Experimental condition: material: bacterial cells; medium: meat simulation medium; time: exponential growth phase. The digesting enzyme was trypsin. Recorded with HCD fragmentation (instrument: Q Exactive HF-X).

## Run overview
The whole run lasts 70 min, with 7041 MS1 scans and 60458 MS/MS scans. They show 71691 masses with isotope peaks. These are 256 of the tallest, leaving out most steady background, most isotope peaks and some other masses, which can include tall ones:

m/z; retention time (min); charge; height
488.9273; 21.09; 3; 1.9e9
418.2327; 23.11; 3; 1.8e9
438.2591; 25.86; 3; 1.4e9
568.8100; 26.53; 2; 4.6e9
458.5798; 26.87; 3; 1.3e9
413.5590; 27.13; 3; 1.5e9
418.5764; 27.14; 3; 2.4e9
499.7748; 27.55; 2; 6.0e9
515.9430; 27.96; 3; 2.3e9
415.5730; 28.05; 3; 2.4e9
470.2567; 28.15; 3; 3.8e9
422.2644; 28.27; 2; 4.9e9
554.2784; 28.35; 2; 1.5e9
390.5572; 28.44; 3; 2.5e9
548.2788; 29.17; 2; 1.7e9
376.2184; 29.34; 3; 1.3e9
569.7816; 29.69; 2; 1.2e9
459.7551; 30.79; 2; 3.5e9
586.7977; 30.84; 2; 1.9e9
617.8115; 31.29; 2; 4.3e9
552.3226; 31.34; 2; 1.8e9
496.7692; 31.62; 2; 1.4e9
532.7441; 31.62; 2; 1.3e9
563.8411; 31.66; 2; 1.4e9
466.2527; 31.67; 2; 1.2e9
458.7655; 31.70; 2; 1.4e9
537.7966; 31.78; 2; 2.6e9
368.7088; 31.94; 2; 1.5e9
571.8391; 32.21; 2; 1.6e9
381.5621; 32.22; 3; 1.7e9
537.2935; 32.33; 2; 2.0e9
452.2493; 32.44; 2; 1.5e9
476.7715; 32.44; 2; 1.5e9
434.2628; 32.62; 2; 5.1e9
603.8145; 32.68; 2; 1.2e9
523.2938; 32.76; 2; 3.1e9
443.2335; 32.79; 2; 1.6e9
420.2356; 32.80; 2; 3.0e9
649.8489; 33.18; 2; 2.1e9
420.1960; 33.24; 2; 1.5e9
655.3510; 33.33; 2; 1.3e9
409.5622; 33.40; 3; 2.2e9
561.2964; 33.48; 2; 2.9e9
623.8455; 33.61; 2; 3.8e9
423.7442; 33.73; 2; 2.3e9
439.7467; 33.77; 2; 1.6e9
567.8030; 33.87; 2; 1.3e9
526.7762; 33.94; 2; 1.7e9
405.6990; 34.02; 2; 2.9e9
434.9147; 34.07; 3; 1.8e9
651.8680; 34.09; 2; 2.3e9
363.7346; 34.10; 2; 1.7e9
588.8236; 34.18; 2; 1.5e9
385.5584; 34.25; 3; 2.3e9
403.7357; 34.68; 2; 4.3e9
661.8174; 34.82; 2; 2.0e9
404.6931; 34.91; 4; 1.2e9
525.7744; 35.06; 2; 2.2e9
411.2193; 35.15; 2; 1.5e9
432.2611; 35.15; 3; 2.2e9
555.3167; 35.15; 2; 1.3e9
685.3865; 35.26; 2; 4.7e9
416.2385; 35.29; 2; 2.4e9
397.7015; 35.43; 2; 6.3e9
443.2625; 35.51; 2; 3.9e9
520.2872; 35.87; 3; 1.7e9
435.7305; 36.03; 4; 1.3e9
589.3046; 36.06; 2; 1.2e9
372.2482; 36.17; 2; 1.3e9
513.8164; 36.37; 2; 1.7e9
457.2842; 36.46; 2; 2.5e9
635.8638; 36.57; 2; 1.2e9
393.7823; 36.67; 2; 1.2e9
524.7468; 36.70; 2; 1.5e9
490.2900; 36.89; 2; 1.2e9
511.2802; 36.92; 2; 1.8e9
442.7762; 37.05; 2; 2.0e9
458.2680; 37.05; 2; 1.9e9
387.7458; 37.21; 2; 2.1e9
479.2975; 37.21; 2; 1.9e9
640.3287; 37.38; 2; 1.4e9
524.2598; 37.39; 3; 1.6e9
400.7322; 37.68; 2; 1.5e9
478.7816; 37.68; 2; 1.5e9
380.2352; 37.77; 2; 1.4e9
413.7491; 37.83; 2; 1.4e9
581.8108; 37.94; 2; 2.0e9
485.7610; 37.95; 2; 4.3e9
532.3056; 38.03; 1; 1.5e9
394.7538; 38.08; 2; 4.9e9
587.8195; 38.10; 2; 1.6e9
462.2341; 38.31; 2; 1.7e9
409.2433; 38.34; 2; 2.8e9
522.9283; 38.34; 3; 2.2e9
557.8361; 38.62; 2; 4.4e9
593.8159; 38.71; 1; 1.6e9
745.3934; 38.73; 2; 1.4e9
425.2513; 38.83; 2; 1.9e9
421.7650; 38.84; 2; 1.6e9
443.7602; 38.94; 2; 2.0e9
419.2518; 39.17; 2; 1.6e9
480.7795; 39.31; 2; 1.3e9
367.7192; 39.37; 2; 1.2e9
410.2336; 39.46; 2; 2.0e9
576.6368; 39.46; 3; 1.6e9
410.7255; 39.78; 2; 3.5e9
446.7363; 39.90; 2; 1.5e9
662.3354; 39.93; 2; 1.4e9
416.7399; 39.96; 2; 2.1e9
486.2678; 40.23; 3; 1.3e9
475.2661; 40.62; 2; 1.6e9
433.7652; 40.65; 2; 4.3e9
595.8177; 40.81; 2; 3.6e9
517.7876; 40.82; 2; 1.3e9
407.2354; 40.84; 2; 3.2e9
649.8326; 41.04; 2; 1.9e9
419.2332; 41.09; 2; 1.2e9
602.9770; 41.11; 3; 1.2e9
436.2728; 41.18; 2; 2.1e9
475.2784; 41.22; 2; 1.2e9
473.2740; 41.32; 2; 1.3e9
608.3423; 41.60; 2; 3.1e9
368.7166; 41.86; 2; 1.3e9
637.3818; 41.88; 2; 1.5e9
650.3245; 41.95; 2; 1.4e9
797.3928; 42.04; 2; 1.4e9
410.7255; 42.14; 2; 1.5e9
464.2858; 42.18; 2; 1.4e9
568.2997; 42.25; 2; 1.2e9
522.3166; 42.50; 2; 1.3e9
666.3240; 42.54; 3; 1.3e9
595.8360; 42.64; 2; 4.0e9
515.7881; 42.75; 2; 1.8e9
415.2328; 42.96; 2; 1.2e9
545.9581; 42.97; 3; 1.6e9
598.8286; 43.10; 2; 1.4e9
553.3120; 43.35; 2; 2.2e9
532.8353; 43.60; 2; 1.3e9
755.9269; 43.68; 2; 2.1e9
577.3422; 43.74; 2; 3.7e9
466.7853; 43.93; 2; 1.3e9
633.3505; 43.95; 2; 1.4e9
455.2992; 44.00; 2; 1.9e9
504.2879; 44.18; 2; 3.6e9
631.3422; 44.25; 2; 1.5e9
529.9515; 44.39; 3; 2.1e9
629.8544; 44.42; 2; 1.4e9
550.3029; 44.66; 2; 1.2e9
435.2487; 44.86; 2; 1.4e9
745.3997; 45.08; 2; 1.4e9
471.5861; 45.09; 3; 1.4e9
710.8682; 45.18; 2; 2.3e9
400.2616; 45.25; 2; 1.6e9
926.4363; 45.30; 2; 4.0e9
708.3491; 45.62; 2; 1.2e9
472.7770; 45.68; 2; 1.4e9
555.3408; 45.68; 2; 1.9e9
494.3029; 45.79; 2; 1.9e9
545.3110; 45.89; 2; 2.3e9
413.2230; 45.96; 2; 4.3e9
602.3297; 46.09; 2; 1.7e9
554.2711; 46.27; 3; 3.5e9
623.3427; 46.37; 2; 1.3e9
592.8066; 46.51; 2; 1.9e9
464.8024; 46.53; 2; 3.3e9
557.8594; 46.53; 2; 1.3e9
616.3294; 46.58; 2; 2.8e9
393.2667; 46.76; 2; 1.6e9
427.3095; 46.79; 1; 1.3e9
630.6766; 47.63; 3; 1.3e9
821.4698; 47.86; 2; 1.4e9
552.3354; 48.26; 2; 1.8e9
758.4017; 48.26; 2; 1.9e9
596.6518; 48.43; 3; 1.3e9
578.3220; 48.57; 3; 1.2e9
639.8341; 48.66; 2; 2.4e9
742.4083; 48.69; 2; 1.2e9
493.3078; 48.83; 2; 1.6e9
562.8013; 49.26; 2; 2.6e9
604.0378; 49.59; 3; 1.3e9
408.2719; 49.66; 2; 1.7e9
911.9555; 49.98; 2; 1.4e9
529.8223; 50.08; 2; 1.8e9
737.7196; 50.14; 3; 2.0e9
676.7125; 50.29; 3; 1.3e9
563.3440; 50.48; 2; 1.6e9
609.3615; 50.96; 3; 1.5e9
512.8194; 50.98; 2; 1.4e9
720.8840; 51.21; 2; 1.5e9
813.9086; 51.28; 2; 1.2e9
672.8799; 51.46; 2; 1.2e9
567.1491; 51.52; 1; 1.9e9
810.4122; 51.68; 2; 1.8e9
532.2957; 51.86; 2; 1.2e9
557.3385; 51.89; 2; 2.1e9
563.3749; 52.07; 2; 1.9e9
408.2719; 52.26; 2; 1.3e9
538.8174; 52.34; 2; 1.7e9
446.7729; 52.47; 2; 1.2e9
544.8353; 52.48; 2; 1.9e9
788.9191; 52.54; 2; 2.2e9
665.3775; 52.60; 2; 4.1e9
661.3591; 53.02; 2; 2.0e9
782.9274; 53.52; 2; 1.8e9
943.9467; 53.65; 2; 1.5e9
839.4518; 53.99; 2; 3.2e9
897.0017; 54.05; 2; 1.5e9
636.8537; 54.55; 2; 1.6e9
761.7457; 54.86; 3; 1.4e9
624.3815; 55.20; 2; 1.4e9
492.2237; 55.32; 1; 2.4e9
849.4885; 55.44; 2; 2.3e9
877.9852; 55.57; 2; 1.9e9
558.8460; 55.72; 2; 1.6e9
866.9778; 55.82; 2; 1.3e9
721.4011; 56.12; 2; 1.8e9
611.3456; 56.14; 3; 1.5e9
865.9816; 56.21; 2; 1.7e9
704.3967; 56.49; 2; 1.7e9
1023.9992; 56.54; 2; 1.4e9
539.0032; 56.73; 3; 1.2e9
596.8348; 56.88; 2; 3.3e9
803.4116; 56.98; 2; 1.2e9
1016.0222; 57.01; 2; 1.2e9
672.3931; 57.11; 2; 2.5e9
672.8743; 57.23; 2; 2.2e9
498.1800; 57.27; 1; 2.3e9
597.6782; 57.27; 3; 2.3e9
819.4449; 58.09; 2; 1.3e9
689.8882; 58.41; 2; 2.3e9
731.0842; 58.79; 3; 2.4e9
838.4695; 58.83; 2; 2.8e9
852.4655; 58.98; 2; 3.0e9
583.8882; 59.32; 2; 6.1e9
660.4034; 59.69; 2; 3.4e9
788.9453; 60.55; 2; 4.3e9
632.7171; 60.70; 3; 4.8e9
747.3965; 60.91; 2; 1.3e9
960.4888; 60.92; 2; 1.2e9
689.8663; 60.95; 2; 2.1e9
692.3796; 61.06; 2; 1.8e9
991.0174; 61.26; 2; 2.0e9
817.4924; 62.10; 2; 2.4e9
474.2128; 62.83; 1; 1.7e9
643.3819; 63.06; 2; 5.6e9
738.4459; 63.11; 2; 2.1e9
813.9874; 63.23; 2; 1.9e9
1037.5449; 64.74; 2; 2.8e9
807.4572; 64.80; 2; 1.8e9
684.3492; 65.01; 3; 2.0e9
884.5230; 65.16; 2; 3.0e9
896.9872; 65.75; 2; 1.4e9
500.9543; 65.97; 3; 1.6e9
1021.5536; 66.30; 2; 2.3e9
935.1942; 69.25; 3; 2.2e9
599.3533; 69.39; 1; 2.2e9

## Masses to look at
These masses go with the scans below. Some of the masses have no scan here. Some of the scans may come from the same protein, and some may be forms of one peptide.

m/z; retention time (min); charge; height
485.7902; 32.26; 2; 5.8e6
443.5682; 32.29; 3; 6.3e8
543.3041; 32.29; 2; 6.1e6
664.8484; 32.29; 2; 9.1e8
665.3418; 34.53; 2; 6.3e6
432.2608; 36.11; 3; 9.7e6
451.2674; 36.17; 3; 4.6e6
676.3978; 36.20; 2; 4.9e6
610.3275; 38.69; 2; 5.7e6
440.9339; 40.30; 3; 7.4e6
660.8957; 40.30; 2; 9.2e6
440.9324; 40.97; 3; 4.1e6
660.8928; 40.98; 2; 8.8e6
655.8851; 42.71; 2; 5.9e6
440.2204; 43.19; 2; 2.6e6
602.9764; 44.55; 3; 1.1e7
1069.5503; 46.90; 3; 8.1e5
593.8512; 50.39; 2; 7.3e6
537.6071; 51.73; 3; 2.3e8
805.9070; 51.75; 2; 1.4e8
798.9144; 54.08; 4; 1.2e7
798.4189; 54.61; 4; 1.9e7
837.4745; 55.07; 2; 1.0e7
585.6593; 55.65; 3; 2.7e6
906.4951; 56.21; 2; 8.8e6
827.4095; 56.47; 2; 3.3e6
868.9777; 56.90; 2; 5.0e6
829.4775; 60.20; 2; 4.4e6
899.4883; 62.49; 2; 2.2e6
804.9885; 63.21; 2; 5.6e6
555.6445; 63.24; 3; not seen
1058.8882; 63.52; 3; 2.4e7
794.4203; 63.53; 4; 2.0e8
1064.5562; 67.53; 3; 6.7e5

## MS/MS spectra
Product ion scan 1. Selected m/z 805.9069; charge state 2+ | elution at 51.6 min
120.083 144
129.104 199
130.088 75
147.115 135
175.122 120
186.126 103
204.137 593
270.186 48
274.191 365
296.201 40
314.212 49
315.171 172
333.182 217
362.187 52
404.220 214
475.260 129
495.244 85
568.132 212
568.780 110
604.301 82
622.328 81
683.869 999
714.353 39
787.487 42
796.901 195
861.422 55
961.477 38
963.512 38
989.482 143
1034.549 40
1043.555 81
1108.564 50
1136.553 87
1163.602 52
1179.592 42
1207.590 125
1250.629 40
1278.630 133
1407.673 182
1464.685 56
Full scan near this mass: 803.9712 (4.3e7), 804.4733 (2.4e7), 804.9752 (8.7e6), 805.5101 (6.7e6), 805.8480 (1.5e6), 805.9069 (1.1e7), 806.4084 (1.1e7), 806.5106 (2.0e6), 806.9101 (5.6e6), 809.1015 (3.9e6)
Likeliest peptide: EDLREAFQFAAEGK [confident, 99%]
Marked peaks:
ion	m/z
F immonium	120.08
y1-H2O	129.10
y1-NH3	130.09
y1	147.12
y2-H2O	186.13
y2	204.14
y3-H2O	315.17
y3	333.18
y4	404.22
y5	475.26
b8^2+	495.24
b9^2+	568.78
b10^2+	604.30
y6	622.33
y12^2+	683.87
b6	714.35
p-H2O^2+	796.90
b7	861.42
b8	989.48
a9	1108.56
b9	1136.55
a10	1179.59
b10	1207.59
a11	1250.63
b11	1278.63
b12	1407.67
b13	1464.69

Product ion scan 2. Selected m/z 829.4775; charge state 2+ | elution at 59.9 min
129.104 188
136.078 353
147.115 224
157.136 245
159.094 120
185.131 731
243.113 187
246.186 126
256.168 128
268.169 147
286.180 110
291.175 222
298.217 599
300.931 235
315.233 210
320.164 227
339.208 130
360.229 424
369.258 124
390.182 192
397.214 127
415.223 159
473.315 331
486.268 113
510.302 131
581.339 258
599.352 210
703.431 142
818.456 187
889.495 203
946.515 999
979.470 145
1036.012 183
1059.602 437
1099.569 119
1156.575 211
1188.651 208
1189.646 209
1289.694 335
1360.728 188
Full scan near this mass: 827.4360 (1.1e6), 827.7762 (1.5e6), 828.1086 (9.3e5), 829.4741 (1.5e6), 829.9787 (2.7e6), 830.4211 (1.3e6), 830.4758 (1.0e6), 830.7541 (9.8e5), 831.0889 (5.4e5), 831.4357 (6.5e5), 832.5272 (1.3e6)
Likeliest peptide: LALATELGADMVINVK [confident, 99%]
Marked peaks:
ion	m/z
y1-H2O	129.10
y1	147.12
a2	157.14
b2	185.13
y2	246.19
int ALA	256.17
int LAT-H2O	268.17
int LAT	286.18
b3	298.22
y3	360.23
b4	369.26
int LATE	415.22
y4	473.32
b6-H2O	581.34
b6	599.35
y6	703.43
y7	818.46
y8	889.50
y9	946.52
y10	1059.60
y11	1188.65
y11 isotope	1189.65
y12	1289.69
y13	1360.73

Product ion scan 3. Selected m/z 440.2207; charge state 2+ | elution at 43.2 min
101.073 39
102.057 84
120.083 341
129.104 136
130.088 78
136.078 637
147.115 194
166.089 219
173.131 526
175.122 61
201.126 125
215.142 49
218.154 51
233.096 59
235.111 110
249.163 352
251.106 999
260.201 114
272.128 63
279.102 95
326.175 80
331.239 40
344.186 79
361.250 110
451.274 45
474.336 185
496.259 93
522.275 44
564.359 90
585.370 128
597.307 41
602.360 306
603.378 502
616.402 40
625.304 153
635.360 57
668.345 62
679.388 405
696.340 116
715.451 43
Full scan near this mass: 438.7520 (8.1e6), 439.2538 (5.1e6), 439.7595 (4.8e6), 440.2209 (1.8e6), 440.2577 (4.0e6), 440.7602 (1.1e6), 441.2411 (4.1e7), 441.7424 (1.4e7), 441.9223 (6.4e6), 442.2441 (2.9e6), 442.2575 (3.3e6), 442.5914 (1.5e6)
Likeliest peptide: EDLREAF [tentative, 55%]
Marked peaks:
ion	m/z
a1	102.06
F immonium	120.08
y1	166.09
b4-H2O	496.26
y4	522.28
b5-H2O	625.30
y5	635.36
b6-H2O	696.34

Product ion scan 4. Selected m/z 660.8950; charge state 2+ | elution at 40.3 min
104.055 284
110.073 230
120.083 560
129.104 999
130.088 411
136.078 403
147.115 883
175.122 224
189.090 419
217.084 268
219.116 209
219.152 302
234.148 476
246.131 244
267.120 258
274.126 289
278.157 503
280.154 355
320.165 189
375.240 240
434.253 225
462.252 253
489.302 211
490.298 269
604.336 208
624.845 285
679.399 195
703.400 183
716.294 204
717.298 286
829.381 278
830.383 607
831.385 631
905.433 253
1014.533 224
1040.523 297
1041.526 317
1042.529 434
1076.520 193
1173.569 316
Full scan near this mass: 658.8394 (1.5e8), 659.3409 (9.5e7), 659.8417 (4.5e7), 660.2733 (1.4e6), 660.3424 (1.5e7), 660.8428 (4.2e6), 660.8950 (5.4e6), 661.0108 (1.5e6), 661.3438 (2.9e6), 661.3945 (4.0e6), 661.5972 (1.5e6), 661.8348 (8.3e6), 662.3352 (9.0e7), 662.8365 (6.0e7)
Likeliest peptide: none found

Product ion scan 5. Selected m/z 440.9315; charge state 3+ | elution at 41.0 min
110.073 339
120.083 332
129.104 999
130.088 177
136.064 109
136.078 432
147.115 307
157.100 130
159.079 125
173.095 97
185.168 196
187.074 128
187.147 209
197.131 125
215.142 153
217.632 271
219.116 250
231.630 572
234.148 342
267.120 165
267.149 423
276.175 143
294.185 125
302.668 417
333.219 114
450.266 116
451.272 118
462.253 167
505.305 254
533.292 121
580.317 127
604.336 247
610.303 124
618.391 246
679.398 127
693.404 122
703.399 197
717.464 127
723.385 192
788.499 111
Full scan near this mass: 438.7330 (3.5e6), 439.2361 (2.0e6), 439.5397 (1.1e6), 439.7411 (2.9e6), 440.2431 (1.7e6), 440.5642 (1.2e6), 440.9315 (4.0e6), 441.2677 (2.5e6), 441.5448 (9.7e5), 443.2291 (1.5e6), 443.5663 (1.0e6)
Likeliest peptide: (+26)-LGGAHAAVITAVSK [fairly confident, 85%]
Marked peaks:
ion	m/z
H immonium	110.07
y1-H2O	129.10
y1-NH3	130.09
y1	147.12
int TA	173.10
int IT-CO	187.15
b2	197.13
int IT	215.14
b5^2+	231.63
y2	234.15
b6^2+	267.15
b7^2+	302.67
y3	333.22
b10-H2O^2+	450.27
b5	462.25
y5	505.31
b6	533.29
y6	618.39
b8	703.40
y7	717.46
y8	788.50

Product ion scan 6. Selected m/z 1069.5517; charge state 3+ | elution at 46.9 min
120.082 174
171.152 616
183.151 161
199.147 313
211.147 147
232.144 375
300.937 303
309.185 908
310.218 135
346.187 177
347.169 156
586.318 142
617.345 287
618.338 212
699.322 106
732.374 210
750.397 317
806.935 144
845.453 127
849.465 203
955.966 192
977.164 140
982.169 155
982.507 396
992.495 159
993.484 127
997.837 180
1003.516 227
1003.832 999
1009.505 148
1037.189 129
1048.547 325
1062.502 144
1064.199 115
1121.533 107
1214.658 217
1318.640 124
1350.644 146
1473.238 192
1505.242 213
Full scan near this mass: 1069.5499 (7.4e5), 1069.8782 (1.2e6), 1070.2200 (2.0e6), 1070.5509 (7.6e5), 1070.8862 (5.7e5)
Likeliest peptide: VVPIVHNRPIEDVNDIM(ox)QEM(ox)IDGTINGR [fairly confident, 90%]
Marked peaks:
ion	m/z
a2	171.15
b2	199.15
y2	232.14
int VPI	310.22
y3	346.19
y6	617.35
y7	732.37
y8	845.45
b15^2+	849.47
y9	992.50
y10	1121.53

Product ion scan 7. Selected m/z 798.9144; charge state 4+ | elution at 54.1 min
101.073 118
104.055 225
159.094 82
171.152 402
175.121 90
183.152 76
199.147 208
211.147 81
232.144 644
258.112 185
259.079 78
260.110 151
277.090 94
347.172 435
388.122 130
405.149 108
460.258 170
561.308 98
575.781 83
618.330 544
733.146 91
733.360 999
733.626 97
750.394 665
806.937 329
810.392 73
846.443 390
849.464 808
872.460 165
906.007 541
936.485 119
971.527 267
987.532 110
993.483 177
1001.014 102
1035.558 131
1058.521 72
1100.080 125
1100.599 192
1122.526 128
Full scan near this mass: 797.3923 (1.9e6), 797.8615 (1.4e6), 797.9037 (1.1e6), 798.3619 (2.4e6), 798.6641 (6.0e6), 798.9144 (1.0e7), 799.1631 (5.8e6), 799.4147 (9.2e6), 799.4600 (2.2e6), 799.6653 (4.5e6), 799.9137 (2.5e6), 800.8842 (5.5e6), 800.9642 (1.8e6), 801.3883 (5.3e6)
Likeliest peptide: VVPIVHNRPIEDVNDIMQEM(ox)IDGTIN(deam)GR as its M+1 isotope [fairly confident, 90%]
Marked peaks:
ion	m/z
Q immonium	101.07
M immonium	104.06
a2	171.15
y1	175.12
int PI-CO	183.15
b2	199.15
int PI	211.15
y2	232.14
int QE	258.11
int EM(ox)-H2O	259.08
int MQ	260.11
int EM(ox)	277.09
y3	347.17
int QEM(ox)	405.15
y4	460.26
y5	561.31
y6	618.33
y7	733.36
y8	846.44
b15^2+	849.46
b16^2+	906.01
b17^2+	971.53
y9	993.48
b18^2+	1035.56
y10-CH4SO	1058.52
b19^2+	1100.08
y10	1122.53

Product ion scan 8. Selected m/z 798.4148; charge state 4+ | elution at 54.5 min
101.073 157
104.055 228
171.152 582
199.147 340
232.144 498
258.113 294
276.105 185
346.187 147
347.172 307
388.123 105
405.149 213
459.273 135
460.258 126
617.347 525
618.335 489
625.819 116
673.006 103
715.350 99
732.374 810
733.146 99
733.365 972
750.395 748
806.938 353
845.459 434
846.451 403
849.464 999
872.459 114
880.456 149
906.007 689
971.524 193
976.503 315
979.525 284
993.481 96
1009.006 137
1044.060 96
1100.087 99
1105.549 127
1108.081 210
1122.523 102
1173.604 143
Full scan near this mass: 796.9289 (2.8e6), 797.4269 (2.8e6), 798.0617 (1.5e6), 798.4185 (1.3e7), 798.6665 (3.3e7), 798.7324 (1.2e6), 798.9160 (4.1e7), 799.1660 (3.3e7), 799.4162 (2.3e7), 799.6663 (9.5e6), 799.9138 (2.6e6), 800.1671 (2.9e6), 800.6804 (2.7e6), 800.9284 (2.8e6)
Against scan 6, the neutral mass is about 16.00 Da lighter. Shared peaks include scan 6's b2, b15^2+, y2, y3, y6, y7 and y8. Moved by the same mass: that scan's y9 to 976.50, y10 to 1105.55.
Likeliest peptide: VVPIVHNRPIEDVNDIM(ox)QEMIDGTINGR [fairly confident, 90%]
Marked peaks:
ion	m/z
Q immonium	101.07
M immonium	104.06
a2	171.15
b2	199.15
y2	232.14
int QE	258.11
int M(ox)Q	276.11
y3	346.19
int M(ox)QE	405.15
y4	459.27
y6	617.35
y7-NH3	715.35
y7	732.37
y8	845.46
b15^2+	849.46
b16^2+	906.01
y9	976.50
b17^2+	979.53
y10	1105.55
b19^2+	1108.08
b20^2+	1173.60

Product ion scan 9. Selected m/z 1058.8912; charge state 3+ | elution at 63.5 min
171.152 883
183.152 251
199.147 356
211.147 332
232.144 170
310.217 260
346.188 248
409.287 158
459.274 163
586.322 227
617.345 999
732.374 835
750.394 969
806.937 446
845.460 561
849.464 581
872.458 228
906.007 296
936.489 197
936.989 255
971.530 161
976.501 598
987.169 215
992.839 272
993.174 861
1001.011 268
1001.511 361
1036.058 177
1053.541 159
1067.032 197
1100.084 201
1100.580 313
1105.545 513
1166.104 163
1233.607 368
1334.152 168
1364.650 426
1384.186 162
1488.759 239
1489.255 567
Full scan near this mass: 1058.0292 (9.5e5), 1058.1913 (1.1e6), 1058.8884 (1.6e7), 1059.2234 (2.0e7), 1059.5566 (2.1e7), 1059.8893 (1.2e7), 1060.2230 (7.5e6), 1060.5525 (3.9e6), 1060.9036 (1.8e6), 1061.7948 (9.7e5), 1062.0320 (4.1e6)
Relative to scan 8, this peptide measures about 15.98 Da lighter. The peaks in common include scan 8's y2, y3, y4, y6, y7, y8, y9 and y10. Shifted by that mass, divided by the ion's charge: that scan's b17^2+ to 971.53, b19^2+ to 1100.08.
Likeliest peptide: VVPIVHNRPIEDVNDIMQEMIDGTINGR [confident, 99%]
Marked peaks:
ion	m/z
a2	171.15
int PI-CO	183.15
b2	199.15
int PI	211.15
y2	232.14
int VPI	310.22
y3	346.19
b4	409.29
y4	459.27
y6	617.35
y7	732.37
y8	845.46
b15^2+	849.46
b16^2+	906.01
b17^2+	971.53
y9	976.50
y26^3+	992.84
y26^3+ isotope	993.17
b19^2+	1100.08
b19^2+ isotope	1100.58
y10	1105.55
y11	1233.61
y23^2+	1334.15
y12	1364.65
y26^2+	1488.76
y26^2+ isotope	1489.26

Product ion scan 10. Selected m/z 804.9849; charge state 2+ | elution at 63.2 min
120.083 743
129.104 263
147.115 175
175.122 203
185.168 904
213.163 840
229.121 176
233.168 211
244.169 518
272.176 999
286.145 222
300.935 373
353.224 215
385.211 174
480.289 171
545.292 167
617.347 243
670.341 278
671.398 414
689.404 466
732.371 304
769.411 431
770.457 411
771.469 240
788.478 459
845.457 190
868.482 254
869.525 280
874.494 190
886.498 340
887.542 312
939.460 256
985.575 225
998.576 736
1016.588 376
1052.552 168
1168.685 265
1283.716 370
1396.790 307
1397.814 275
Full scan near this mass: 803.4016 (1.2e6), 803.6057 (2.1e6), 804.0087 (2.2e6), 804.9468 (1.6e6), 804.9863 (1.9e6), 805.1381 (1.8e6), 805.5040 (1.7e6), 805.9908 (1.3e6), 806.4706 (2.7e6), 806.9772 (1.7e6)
Likeliest peptide: LVLDGIE(-h2o)VVGSLVGTR [tentative, 45%]; else LVLD(-h2o)GIEVVGSLVGTR [doubtful, 20%]; else LVLDGIEVVGSLVGT(-h2o)R [doubtful, 10%]; else LVLDGIEVVGS(-h2o)LVGTR [doubtful, 5%]
These differ only in where the modification sits.
Marked peaks, taking the likeliest candidate:
ion	m/z
y1	175.12
a2	185.17
b2	213.16
int LD	229.12
int LDG	286.15
int VLDG	385.21
b5-H2O	480.29
y7-H2O	671.40
y7	689.40
y8-H2O	770.46
y8	788.48
y9-H2O	869.53
y9	887.54
y10	998.58
y12	1168.69
y13	1283.72
y14	1396.79

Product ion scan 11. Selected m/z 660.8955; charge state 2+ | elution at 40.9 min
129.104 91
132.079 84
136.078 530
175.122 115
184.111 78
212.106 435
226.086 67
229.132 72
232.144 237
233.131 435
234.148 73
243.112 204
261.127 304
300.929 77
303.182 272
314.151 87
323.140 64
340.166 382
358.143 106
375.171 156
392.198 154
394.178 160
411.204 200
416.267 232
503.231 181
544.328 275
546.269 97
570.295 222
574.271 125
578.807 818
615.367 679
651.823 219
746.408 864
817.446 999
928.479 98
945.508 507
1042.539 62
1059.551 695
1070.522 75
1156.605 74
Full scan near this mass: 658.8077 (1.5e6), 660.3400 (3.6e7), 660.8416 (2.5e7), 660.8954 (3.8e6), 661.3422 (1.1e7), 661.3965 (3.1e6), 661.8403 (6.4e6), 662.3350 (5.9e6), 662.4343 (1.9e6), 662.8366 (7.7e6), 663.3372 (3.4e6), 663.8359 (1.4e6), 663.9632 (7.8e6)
Likeliest peptide: not identified

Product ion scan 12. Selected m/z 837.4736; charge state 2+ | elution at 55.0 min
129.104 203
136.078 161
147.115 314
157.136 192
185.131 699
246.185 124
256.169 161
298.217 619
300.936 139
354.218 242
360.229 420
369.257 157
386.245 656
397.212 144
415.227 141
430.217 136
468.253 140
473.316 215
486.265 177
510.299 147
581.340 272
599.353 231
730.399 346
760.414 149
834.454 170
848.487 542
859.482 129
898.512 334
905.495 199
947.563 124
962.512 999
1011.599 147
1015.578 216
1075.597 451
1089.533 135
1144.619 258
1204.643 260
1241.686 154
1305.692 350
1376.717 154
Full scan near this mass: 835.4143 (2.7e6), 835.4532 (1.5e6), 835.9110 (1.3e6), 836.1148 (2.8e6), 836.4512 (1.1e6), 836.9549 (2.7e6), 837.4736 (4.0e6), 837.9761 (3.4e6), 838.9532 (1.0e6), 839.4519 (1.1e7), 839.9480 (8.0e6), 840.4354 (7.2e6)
Compared with scan 2, the neutral mass is about 15.99 Da heavier. Shared peaks include scan 2's b2, b3, b4, b6, y1, y2, y3 and y4. Shifted by that mass: scan 2's y7 to 834.45, y8 to 905.50, y9 to 962.51, y10 to 1075.60, y11 to 1204.64.
Likeliest peptide: LALATELGADM(ox)VINVK [confident, 99%]
Marked peaks:
ion	m/z
y1-H2O	129.10
y1	147.12
a2	157.14
b2	185.13
y2	246.19
int ALA	256.17
b3	298.22
y3	360.23
b4	369.26
int LATE	415.23
y4	473.32
b6-H2O	581.34
b6	599.35
y7	834.45
y9-CH4SO	898.51
y8	905.50
y9	962.51
y10-CH4SO	1011.60
y10	1075.60
y11	1204.64
y12-CH4SO	1241.69
y12	1305.69
y13	1376.72

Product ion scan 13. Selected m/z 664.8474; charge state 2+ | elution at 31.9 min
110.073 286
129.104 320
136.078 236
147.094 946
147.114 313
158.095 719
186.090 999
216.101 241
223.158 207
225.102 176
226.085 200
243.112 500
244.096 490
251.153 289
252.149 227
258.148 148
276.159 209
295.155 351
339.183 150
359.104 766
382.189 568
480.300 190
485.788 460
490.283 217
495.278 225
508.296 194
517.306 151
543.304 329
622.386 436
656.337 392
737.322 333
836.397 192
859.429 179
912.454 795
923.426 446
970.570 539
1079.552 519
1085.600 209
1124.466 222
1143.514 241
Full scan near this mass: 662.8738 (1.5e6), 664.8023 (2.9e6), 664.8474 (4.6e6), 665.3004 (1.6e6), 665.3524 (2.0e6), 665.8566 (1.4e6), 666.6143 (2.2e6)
Likeliest peptide: NEDPEKVIQEK [confident, 99%]
Marked peaks:
ion	m/z
y1-H2O	129.10
y1	147.11
a2	216.10
b2-H2O	226.09
b2	244.10
y2-H2O	258.15
y2	276.16
y8^2+	485.79
y4	517.31
y9^2+	543.30
p-NH3^2+	656.34
y8	970.57
y9	1085.60
Probable co-eluting peptide: NAGYSVDGAM(ox)AEK (2+), giving b2 186.09, b3 243.11, y7 737.32, y8 836.40, y9 923.43, y11 1143.51

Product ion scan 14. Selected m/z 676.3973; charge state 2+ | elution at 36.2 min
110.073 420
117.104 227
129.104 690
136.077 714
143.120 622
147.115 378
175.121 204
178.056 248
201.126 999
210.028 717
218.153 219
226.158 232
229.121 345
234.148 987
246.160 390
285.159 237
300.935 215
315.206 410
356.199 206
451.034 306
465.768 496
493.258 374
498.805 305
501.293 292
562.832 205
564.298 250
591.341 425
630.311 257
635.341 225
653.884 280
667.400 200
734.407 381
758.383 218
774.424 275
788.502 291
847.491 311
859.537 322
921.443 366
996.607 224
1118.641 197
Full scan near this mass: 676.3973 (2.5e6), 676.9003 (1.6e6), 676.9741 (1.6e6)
Compared with scan 5, this peptide measures about 31.01 Da heavier. Shared peaks include that scan's y1, y2 and y8. Shifted by that mass: scan 5's b5 to 493.26, b6 to 564.30, b8 to 734.41.
Likeliest peptide: (cam)-LGGAHAAVITAVSK [fairly confident, 85%]
Marked peaks:
ion	m/z
H immonium	110.07
y1-H2O	129.10
a1	143.12
y1	147.12
y2	234.15
b3	285.16
y3-H2O	315.21
b4	356.20
b10-H2O^2+	465.77
b5	493.26
y10^2+	498.81
b11-H2O^2+	501.29
y12^2+	562.83
b6	564.30
y13^2+	591.34
b7	635.34
p-H2O^2+	667.40
b8	734.41
y8	788.50
b9	847.49
y9	859.54
y10	996.61
b12	1118.64

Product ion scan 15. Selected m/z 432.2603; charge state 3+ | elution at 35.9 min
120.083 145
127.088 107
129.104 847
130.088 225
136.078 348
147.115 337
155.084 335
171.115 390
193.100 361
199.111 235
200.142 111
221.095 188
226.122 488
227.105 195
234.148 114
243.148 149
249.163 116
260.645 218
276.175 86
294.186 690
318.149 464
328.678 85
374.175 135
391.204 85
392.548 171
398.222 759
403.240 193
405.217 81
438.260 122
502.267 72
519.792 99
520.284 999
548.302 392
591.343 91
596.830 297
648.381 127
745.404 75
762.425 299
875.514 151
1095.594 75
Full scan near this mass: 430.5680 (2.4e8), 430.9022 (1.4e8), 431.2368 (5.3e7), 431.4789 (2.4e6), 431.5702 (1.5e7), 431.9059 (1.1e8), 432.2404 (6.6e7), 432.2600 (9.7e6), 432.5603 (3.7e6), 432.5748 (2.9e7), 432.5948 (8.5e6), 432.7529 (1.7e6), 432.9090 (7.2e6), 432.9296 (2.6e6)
Compared with scan 14, the neutral mass is about 57.02 Da lighter. Shared peaks include that scan's y1, y2 and y13^2+.
Likeliest peptide: LGGAHAAVITAVSK [fairly confident, 90%]
Marked peaks:
ion	m/z
y1-NH3	130.09
y1	147.12
b2	171.12
a3	200.14
y2	234.15
y13^2+	591.34

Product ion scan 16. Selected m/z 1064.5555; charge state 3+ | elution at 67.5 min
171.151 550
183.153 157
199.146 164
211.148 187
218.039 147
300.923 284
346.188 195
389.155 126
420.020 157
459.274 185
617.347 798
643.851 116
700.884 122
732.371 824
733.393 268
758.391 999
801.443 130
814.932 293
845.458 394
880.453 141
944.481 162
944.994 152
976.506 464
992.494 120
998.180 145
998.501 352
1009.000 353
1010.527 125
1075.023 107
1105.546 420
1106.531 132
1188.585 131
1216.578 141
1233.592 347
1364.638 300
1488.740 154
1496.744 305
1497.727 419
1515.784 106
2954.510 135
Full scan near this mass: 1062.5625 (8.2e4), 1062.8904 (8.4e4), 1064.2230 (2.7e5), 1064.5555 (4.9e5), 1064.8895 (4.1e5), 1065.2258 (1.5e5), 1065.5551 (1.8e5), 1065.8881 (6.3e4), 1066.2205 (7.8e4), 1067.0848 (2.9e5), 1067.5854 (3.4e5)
Likeliest peptide: VVPIVH(ox)NRPIEDVNDIMQEMIDGTINGR as its M+1 isotope [tentative, 40%]; else VVP(ox)IVHNRPIEDVNDIMQEMIDGTINGR as its M+1 isotope [doubtful, 25%]; else VVPIVHNRPIEDVNDIM(ox)QEMIDGTINGR as its M+1 isotope [doubtful, 15%]
These differ only in where the modification sits.
Marked peaks, taking the likeliest candidate:
ion	m/z
a2	171.15
int PI-CO	183.15
b2	199.15
int PI	211.15
y3	346.19
int MQE	389.16
y4	459.27
y6	617.35
y7	732.37
y8	845.46
y9	976.51
y10	1105.55
y11-NH3	1216.58
y11	1233.59
y12	1364.64
y26^2+	1496.74

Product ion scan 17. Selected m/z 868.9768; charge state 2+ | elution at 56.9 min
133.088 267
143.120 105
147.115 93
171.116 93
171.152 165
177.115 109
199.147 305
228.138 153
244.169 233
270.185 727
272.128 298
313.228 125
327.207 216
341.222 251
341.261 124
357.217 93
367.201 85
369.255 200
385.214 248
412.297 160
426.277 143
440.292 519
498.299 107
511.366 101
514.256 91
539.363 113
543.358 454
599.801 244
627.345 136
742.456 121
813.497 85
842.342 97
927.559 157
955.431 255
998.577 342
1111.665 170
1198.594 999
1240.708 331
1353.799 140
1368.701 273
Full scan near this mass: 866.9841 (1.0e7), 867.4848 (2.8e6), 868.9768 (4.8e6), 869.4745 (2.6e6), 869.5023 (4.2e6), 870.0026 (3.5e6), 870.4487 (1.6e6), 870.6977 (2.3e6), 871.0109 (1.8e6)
Likeliest peptide: VVAVGLPSD(-h2o)SMDLNIPK [doubtful, 10%]; else VVAVGLPSDSMD(-h2o)LNIPK [doubtful, 10%]; else VVAVGLPS(-h2o)DSMDLNIPK [doubtful, 5%]; else VVAVGLPSDS(-h2o)MDLNIPK [doubtful, 5%]
These differ only in where the modification sits.
Marked peaks, taking the likeliest candidate:
ion	m/z
y1	147.12
a2	171.15
b2	199.15
int AVG	228.14
y2	244.17
b3	270.19
int VAVG	327.21
int LNI	341.22
a4	341.26
b4	369.26
b5	426.28
a6	511.37
b6	539.36
y11^2+	599.80
y11	1198.59
y13	1368.70

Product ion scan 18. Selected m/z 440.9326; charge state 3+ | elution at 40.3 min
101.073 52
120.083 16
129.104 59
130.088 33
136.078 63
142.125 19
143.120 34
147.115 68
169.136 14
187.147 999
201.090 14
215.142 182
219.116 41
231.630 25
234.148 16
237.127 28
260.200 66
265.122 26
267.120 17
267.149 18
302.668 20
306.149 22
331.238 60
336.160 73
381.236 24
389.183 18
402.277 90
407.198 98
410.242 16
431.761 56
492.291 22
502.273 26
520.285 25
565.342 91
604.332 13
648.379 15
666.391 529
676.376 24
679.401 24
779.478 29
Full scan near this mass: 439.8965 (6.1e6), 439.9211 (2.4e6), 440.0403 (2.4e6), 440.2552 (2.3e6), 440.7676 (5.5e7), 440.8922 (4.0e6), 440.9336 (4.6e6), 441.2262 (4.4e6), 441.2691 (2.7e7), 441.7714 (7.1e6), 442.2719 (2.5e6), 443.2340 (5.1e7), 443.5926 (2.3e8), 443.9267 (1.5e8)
Likeliest peptide: (+26)-LGGAHAAVITAVSK [doubtful, 35%]
Marked peaks:
ion	m/z
y1-H2O	129.10
y1-NH3	130.09
y1	147.12
a2	169.14
b5^2+	231.63
y2	234.15
b6^2+	267.15
b7^2+	302.67
b7	604.33

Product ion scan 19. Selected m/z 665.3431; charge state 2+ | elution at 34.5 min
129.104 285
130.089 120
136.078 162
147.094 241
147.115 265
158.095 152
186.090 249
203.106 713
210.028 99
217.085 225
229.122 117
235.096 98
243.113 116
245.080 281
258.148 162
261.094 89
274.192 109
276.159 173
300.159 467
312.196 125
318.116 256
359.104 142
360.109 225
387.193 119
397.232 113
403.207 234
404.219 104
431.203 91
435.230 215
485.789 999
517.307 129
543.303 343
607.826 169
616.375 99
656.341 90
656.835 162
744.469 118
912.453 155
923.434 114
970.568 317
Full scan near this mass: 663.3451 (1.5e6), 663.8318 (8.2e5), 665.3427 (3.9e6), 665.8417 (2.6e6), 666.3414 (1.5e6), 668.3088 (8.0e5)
Against scan 13, this peptide measures about 0.99 Da heavier. Recurring here: scan 13's y1, y2, y4, y8, y8^2+ and y9^2+. Moved by the same mass: scan 13's b2 to 245.08.
Likeliest peptide: N(deam)EDPEKVIQEK [confident, 99%]
Marked peaks:
ion	m/z
y1-H2O	129.10
y1-NH3	130.09
y1	147.12
a2	217.09
b2	245.08
y2-H2O	258.15
y2	276.16
b3	360.11
y3-NH3	387.19
y3	404.22
y8^2+	485.79
y4	517.31
y9^2+	543.30
y10^2+	607.83
y5	616.38
p-H2O^2+	656.34
y6	744.47
y8	970.57

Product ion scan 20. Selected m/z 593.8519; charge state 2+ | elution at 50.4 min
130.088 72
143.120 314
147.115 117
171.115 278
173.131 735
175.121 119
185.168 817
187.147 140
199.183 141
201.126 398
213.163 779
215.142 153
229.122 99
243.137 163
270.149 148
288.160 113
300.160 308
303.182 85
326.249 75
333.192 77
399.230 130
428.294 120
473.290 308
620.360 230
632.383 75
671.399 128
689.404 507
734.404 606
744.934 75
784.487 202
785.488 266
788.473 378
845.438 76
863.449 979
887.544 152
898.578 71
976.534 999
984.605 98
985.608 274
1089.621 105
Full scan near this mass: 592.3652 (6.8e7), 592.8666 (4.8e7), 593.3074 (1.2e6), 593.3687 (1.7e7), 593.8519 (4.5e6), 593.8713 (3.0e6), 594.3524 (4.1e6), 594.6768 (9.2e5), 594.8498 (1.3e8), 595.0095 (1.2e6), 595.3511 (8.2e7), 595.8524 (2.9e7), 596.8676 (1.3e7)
Likeliest peptide: GIEVVGSLVGTR [confident, 99%]
Marked peaks:
ion	m/z
a2	143.12
b2	171.12
y1	175.12
b3	300.16
y3	333.19
b4	399.23
y6	632.38
y7-H2O	671.40
y7	689.40
y8	788.47
y9	887.54

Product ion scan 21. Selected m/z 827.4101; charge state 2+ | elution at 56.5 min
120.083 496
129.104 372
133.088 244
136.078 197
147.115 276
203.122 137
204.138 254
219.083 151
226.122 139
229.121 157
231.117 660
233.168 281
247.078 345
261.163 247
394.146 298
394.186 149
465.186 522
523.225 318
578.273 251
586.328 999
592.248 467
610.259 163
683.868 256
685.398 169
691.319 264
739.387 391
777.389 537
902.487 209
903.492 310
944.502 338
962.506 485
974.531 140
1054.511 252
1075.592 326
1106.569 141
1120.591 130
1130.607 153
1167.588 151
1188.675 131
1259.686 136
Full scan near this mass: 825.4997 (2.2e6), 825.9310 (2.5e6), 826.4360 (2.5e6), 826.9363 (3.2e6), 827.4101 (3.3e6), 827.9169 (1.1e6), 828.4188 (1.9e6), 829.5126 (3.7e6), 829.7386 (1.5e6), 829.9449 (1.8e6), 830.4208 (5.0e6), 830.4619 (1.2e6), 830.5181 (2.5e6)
Likeliest peptide: (carb)-EDLREAFQFAAEGK [doubtful, 25%]
Marked peaks:
ion	m/z
F immonium	120.08
y1	147.12
y2	204.14
y12^2+	683.87

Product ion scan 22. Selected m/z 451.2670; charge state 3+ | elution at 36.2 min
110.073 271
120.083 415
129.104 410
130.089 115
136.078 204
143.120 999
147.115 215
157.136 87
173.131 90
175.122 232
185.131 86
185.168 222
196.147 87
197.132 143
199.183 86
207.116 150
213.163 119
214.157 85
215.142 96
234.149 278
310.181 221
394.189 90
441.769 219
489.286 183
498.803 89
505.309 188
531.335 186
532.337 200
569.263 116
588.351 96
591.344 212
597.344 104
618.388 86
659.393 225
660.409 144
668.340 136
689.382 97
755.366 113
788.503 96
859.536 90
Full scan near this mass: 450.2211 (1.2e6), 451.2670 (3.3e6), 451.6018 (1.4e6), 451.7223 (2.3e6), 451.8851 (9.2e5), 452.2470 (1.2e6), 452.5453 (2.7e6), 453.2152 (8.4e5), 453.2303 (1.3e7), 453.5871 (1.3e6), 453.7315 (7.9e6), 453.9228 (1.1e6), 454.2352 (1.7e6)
The same neutral mass as scan 14, at another charge and at about the same time. Shared peaks include scan 14's y1, y2, y8, y9, y10^2+ and y13^2+.
Likeliest peptide: (cam)-LGGAHAAVITAVSK [leaning, 70%]
Marked peaks:
ion	m/z
H immonium	110.07
y1-H2O	129.10
y1-NH3	130.09
a1	143.12
y1	147.12
y2	234.15
y10^2+	498.80
y5	505.31
y13^2+	591.34
y6	618.39
y8	788.50
y9	859.54

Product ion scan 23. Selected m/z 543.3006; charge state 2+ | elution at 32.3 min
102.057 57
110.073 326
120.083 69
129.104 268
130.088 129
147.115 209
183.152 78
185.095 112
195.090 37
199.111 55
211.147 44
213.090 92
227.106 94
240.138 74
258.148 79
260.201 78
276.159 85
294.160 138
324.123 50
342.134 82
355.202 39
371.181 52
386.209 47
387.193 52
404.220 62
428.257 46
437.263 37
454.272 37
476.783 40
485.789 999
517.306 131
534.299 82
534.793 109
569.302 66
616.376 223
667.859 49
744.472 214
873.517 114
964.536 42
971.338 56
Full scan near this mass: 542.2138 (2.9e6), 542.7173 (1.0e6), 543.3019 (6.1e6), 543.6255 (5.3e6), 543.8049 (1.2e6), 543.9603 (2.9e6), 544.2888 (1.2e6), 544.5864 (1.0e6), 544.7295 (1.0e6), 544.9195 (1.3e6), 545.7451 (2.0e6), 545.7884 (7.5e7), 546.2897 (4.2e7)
Relative to scan 13, the neutral mass is about 243.09 Da lighter. The two peak together, so the shorter may have broken off the longer in the ion source. Shared peaks include that scan's y1, y2, y4 and y8^2+.
Likeliest peptide: DPEKVIQEK [confident, 99%]
Marked peaks:
ion	m/z
E immonium	102.06
y1-H2O	129.10
y1-NH3	130.09
y1	147.12
a2	185.10
b2	213.09
b4-NH3^2+	227.11
y2-H2O	258.15
y2	276.16
b3-H2O	324.12
b3	342.13
int PEK	355.20
y3-H2O	386.21
y3-NH3	387.19
y3	404.22
y7-H2O^2+	428.26
y7^2+	437.26
int PEKV	454.27
y8-H2O^2+	476.78
y8^2+	485.79
y4	517.31
p-H2O^2+	534.30
p-NH3^2+	534.79
b5	569.30
y5	616.38
y6	744.47
y7	873.52

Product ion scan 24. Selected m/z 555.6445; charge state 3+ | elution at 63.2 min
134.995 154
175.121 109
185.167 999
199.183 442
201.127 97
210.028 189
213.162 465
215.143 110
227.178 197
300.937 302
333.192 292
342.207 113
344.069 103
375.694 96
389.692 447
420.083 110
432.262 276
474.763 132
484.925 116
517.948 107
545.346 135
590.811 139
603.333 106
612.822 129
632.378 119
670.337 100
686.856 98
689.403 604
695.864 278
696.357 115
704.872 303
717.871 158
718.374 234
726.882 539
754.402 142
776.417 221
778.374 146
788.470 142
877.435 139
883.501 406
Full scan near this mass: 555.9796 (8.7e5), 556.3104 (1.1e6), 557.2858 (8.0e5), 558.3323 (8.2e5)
Relative to scan 20, the neutral mass is about 478.22 Da heavier. Recurring here: that scan's y1, y3, y6, y7 and y8. Moved by the same mass: that scan's b3 to 778.37 (b7 here), b4 to 877.44 (b8 here).
Likeliest peptide: LVLDGIEVVGSLVGTR and a calcium ion in place of two protons (+37.947 Da), position not fixed by the fragments [fairly confident, 90%]
Marked peaks:
ion	m/z
y1	175.12
a2	185.17
int SL	201.13
b2	213.16
y3	333.19
y4	432.26
y14^3+	484.93
y15^3+	517.95
y5	545.35
y12^2+	612.82
y6	632.38
y13^2+	670.34
y7	689.40
y14-H2O^2+	717.87
y14-NH3^2+	718.37
y14^2+	726.88
y15^2+	776.42
b7	778.37
y8	788.47
b8	877.44

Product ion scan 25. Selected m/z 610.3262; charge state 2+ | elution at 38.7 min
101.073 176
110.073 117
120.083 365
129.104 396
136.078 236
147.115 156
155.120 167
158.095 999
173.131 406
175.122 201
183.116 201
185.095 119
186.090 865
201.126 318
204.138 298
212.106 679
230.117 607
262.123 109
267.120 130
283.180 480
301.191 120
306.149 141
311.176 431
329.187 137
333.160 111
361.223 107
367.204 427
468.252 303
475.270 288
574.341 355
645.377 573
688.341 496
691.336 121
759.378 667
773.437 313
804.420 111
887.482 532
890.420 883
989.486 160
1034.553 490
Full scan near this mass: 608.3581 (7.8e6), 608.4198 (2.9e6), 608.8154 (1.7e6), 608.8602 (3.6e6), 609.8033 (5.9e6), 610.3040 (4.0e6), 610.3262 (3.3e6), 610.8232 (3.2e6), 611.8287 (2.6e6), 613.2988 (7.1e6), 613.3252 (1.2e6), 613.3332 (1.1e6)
Likeliest peptide: (cam)-GAFNQAVNSVR [tentative, 40%]
Marked peaks:
ion	m/z
Q immonium	101.07
F immonium	120.08
a2	158.10
y1	175.12
b2	186.09
b3	333.16
y3	361.22
y4	475.27
y5	574.34
y6	645.38
y7	773.44
y8	887.48
y9	1034.55

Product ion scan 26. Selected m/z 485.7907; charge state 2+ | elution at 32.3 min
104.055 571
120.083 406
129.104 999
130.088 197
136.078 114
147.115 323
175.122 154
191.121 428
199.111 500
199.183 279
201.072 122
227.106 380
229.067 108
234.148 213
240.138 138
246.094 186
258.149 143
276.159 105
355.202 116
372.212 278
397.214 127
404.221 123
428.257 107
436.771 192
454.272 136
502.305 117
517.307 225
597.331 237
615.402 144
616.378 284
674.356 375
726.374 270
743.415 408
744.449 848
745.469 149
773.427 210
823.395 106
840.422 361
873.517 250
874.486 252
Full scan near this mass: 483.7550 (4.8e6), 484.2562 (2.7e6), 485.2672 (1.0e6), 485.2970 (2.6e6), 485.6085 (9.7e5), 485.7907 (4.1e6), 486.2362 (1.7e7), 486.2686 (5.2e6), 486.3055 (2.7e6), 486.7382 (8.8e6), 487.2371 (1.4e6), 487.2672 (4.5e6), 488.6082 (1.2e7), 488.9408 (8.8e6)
Against scan 23, this peptide measures about 115.02 Da lighter. The two peak together, so the shorter may have broken off the longer in the ion source. The peaks in common include scan 23's y1, y2, y3, y4, y5 and y7. Shifted by that mass: scan 23's b5 to 454.27 (b4 here).
Likeliest peptide: PEKVIQEK [confident, 99%]
Marked peaks:
ion	m/z
y1-H2O	129.10
y1-NH3	130.09
y1	147.12
a2	199.11
b2	227.11
y2-H2O	258.15
y2	276.16
b3	355.20
y3	404.22
y7-H2O^2+	428.26
b4	454.27
y4	517.31
y5	616.38
y7	873.52

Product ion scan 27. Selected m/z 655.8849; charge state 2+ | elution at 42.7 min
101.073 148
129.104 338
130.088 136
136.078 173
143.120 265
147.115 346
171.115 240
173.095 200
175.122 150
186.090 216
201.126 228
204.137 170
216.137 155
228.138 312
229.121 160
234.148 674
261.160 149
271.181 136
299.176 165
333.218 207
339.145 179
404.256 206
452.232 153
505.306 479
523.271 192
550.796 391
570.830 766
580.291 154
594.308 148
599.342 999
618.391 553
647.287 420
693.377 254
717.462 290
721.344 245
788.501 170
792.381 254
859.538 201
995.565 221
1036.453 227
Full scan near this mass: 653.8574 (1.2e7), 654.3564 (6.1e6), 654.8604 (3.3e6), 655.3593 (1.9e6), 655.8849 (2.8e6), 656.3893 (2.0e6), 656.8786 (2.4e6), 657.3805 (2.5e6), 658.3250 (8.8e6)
Against scan 15, this peptide measures about 16.00 Da heavier. Shared peaks include scan 15's b2, y1 and y2. Shifted by that mass, divided by the ion's charge: scan 15's y13^2+ to 599.34.
Likeliest peptide: LGGAH(ox)AAVITAVSK [fairly confident, 90%]
Marked peaks:
ion	m/z
y1-H2O	129.10
y1-NH3	130.09
a2	143.12
y1	147.12
b2	171.12
int TA	173.10
int GGA	186.09
y2-H2O	216.14
b3	228.14
y2	234.15
a4	271.18
b4	299.18
y3	333.22
int GGAH(ox)	339.15
y4	404.26
b5	452.23
y5	505.31
b6	523.27
y12^2+	570.83
b7	594.31
y13^2+	599.34
y6	618.39
b8	693.38
y7	717.46
y8	788.50
y9	859.54
y10-NH3	995.57

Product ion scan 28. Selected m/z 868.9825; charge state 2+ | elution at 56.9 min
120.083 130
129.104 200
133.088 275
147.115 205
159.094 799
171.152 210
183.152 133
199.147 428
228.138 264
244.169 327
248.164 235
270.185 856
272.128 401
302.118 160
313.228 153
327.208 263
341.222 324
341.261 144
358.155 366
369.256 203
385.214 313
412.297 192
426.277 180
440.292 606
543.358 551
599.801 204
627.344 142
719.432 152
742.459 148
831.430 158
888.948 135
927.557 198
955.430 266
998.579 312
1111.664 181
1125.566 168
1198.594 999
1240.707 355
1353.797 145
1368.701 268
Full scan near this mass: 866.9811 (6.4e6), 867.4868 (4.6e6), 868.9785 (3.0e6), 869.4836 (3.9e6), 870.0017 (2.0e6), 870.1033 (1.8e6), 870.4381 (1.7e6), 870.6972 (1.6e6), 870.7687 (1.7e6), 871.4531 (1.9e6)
Likeliest peptide: VVAVGLPSD(-h2o)SMDLNIPK [doubtful, 15%]; else VVAVGLPSDSMD(-h2o)LNIPK [doubtful, 10%]; else VVAVGLPS(-h2o)DSMDLNIPK [doubtful, 5%]; else VVAVGLPSDS(-h2o)MDLNIPK [doubtful, 5%]
These differ only in where the modification sits.
Marked peaks, taking the likeliest candidate:
ion	m/z
y1-H2O	129.10
y1	147.12
a2	171.15
b2	199.15
int AVG	228.14
y2	244.17
b3	270.19
int VAVG	327.21
int LNI	341.22
a4	341.26
b4	369.26
b5	426.28
y11^2+	599.80
y11	1198.59
y13	1368.70

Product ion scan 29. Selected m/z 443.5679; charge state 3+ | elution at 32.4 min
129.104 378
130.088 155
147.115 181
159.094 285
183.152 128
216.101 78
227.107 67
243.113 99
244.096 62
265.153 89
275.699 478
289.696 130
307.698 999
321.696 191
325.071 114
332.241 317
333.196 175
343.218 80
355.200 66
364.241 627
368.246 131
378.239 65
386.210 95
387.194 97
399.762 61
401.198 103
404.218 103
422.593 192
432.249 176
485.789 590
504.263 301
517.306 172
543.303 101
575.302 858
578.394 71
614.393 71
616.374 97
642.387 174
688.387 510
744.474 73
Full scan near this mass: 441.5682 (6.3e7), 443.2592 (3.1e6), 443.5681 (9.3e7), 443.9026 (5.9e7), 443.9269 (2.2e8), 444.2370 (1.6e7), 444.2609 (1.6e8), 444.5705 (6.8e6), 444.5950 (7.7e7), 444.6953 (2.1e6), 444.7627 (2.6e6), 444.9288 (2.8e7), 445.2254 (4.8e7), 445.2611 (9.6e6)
Same neutral mass as scan 13, in a different charge state. Recurring here: scan 13's b2, y1, y4, y8^2+ and y9^2+.
Likeliest peptide: NEDPEKVIQEK [confident, 99%]
Marked peaks:
ion	m/z
y1-H2O	129.10
y1-NH3	130.09
y1	147.12
a2	216.10
b2	244.10
int PEK	355.20
y3-H2O	386.21
y3-NH3	387.19
y3	404.22
y8^2+	485.79
y4	517.31
y9^2+	543.30
y5	616.37
y6	744.47

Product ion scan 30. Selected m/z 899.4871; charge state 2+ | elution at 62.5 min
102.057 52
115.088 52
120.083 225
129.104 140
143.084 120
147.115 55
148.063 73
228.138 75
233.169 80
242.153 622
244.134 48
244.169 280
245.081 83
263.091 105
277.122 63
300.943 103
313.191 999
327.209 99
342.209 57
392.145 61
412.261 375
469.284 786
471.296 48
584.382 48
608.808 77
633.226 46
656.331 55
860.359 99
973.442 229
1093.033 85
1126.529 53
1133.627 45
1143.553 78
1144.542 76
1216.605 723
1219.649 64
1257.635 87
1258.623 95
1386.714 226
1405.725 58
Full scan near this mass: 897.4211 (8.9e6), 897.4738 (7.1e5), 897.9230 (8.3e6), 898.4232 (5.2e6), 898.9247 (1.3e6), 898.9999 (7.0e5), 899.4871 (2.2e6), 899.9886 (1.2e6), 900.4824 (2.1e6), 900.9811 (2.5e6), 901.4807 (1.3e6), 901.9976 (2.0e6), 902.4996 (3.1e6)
Likeliest peptide: (carb)-VVAVGLPSDSMDLNIPK [fairly confident, 90%]
Marked peaks:
ion	m/z
a1	115.09
y1-H2O	129.10
b1	143.08
y1	147.12
int LN	228.14
b2	242.15
y2	244.17
b3	313.19
int VAVG	327.21
b4	412.26
b5	469.28
y4	471.30
y5	584.38
y11^2+	608.81
int PSDSMD	633.23
y11	1216.61
y13	1386.71

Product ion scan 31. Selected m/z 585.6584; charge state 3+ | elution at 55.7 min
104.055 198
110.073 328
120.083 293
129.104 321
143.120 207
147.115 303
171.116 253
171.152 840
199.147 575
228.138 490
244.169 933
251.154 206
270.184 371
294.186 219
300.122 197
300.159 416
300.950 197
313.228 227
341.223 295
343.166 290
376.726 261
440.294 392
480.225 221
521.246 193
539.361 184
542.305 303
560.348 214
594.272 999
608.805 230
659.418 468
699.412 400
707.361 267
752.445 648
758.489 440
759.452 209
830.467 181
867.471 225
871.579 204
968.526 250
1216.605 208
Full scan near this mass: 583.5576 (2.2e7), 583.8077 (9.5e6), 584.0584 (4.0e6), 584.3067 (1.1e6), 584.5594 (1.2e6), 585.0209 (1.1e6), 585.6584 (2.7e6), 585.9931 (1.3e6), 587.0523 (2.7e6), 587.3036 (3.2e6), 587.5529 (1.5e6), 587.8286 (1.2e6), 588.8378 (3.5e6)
Relative to scan 30, this peptide measures about 43.01 Da lighter. The peaks in common include scan 30's y1, y2, y11 and y11^2+. Moved by the same mass: that scan's b2 to 199.15, b3 to 270.18.
Likeliest peptide: VVAVGLPSDSMDLNIPK [fairly confident, 90%]
Marked peaks:
ion	m/z
M immonium	104.06
y1-H2O	129.10
y1	147.12
a2	171.15
b2	199.15
int AVG	228.14
y2	244.17
b3	270.18
int PSD	300.12
int LNI	341.22
int DLN	343.17
b6	539.36
y11^2+	608.81
y6	699.41
y11	1216.61
Probable co-eluting peptide: ADILVVATGLAK (2+), giving b3 300.16, y6 560.35, y7 659.42, y8 758.49

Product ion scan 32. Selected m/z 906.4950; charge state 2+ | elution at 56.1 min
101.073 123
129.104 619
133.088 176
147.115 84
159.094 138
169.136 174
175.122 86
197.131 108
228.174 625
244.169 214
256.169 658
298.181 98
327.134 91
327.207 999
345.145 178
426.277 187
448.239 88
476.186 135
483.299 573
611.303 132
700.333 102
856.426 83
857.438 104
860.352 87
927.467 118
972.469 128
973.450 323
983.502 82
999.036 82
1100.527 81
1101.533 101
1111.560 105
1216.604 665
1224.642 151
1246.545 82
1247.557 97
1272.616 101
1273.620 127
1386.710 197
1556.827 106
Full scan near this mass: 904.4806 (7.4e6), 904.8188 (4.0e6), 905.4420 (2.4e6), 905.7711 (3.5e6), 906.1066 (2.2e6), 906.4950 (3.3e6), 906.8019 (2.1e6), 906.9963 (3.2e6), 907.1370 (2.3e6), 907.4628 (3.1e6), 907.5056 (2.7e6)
Likeliest peptide: (cam)-VVAVGLPSDSMDLNIPK [tentative, 40%]
Marked peaks:
ion	m/z
a1	129.10
y1	147.12
a2	228.17
y2	244.17
b2	256.17
int LPS	298.18
b3	327.21
b4	426.28
b5	483.30
y10-H2O	1101.53
y11	1216.60
y13	1386.71
y15	1556.83

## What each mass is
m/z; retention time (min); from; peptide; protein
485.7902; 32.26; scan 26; PEKVIQEK; adhP
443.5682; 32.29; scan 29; NEDPEKVIQEK; adhP
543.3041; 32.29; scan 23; DPEKVIQEK; adhP
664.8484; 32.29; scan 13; NEDPEKVIQEK; adhP
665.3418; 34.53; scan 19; N(deam)EDPEKVIQEK; adhP
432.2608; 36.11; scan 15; LGGAHAAVITAVSK; adhP
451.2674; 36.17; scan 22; (cam)-LGGAHAAVITAVSK (uncertain); adhP, if the peptide is right
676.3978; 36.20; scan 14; (cam)-LGGAHAAVITAVSK; adhP
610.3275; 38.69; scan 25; (cam)-GAFNQAVNSVR (only a guess); adhP, if the peptide is right
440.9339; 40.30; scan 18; (+26)-LGGAHAAVITAVSK (only a guess); adhP, if the peptide is right
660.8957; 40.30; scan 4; no label; -
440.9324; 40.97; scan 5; (+26)-LGGAHAAVITAVSK; adhP
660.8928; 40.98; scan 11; no label; -
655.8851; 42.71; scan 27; LGGAH(ox)AAVITAVSK; adhP
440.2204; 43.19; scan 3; EDLREAF (uncertain); adhP, if the peptide is right
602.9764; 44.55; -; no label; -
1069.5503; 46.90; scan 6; VVPIVHNRPIEDVNDIM(ox)QEM(ox)IDGTINGR; adhP
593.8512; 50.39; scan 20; GIEVVGSLVGTR; adhP
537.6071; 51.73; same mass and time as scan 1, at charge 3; EDLREAFQFAAEGK; adhP
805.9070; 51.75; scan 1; EDLREAFQFAAEGK; adhP
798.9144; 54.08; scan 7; VVPIVHNRPIEDVNDIMQEM(ox)IDGTIN(deam)GR as its M+1 isotope; adhP
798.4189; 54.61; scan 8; VVPIVHNRPIEDVNDIM(ox)QEMIDGTINGR; adhP
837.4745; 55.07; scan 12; LALATELGADM(ox)VINVK; adhP
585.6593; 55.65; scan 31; VVAVGLPSDSMDLNIPK; adhP
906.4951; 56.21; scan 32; (cam)-VVAVGLPSDSMDLNIPK (only a guess); adhP, if the peptide is right
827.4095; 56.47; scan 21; (carb)-EDLREAFQFAAEGK (only a guess); adhP, if the peptide is right
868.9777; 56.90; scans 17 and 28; VVAVGLPSD(-h2o)SMDLNIPK (only a guess); adhP, if the peptide is right
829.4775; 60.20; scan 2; LALATELGADMVINVK; adhP
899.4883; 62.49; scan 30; (carb)-VVAVGLPSDSMDLNIPK; adhP
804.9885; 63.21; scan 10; LVLDGIE(-h2o)VVGSLVGTR (only a guess); adhP, if the peptide is right
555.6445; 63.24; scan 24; LVLDGIEVVGSLVGTR with a calcium ion in place of two protons (+37.947 Da) (unlocalised); adhP
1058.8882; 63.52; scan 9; VVPIVHNRPIEDVNDIMQEMIDGTINGR; adhP
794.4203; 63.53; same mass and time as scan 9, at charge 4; VVPIVHNRPIEDVNDIMQEMIDGTINGR; adhP
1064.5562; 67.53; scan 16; VVPIVH(ox)NRPIEDVNDIMQEMIDGTINGR as its M+1 isotope (site uncertain); adhP

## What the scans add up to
- Scans 1, 2, 5, 6, 7, 8, 9, 12, 13, 14, 15, 16, 19, 20, 23, 24, 26, 27, 29, 30 and 31: 10 peptides of Alcohol dehydrogenase (adhP, A0A2X0PXZ1). These scans cover residues 201-241 and 257-331 of its 338 residues. Scans 3, 10, 17, 18, 21, 22, 25, 28 and 32 may belong here too.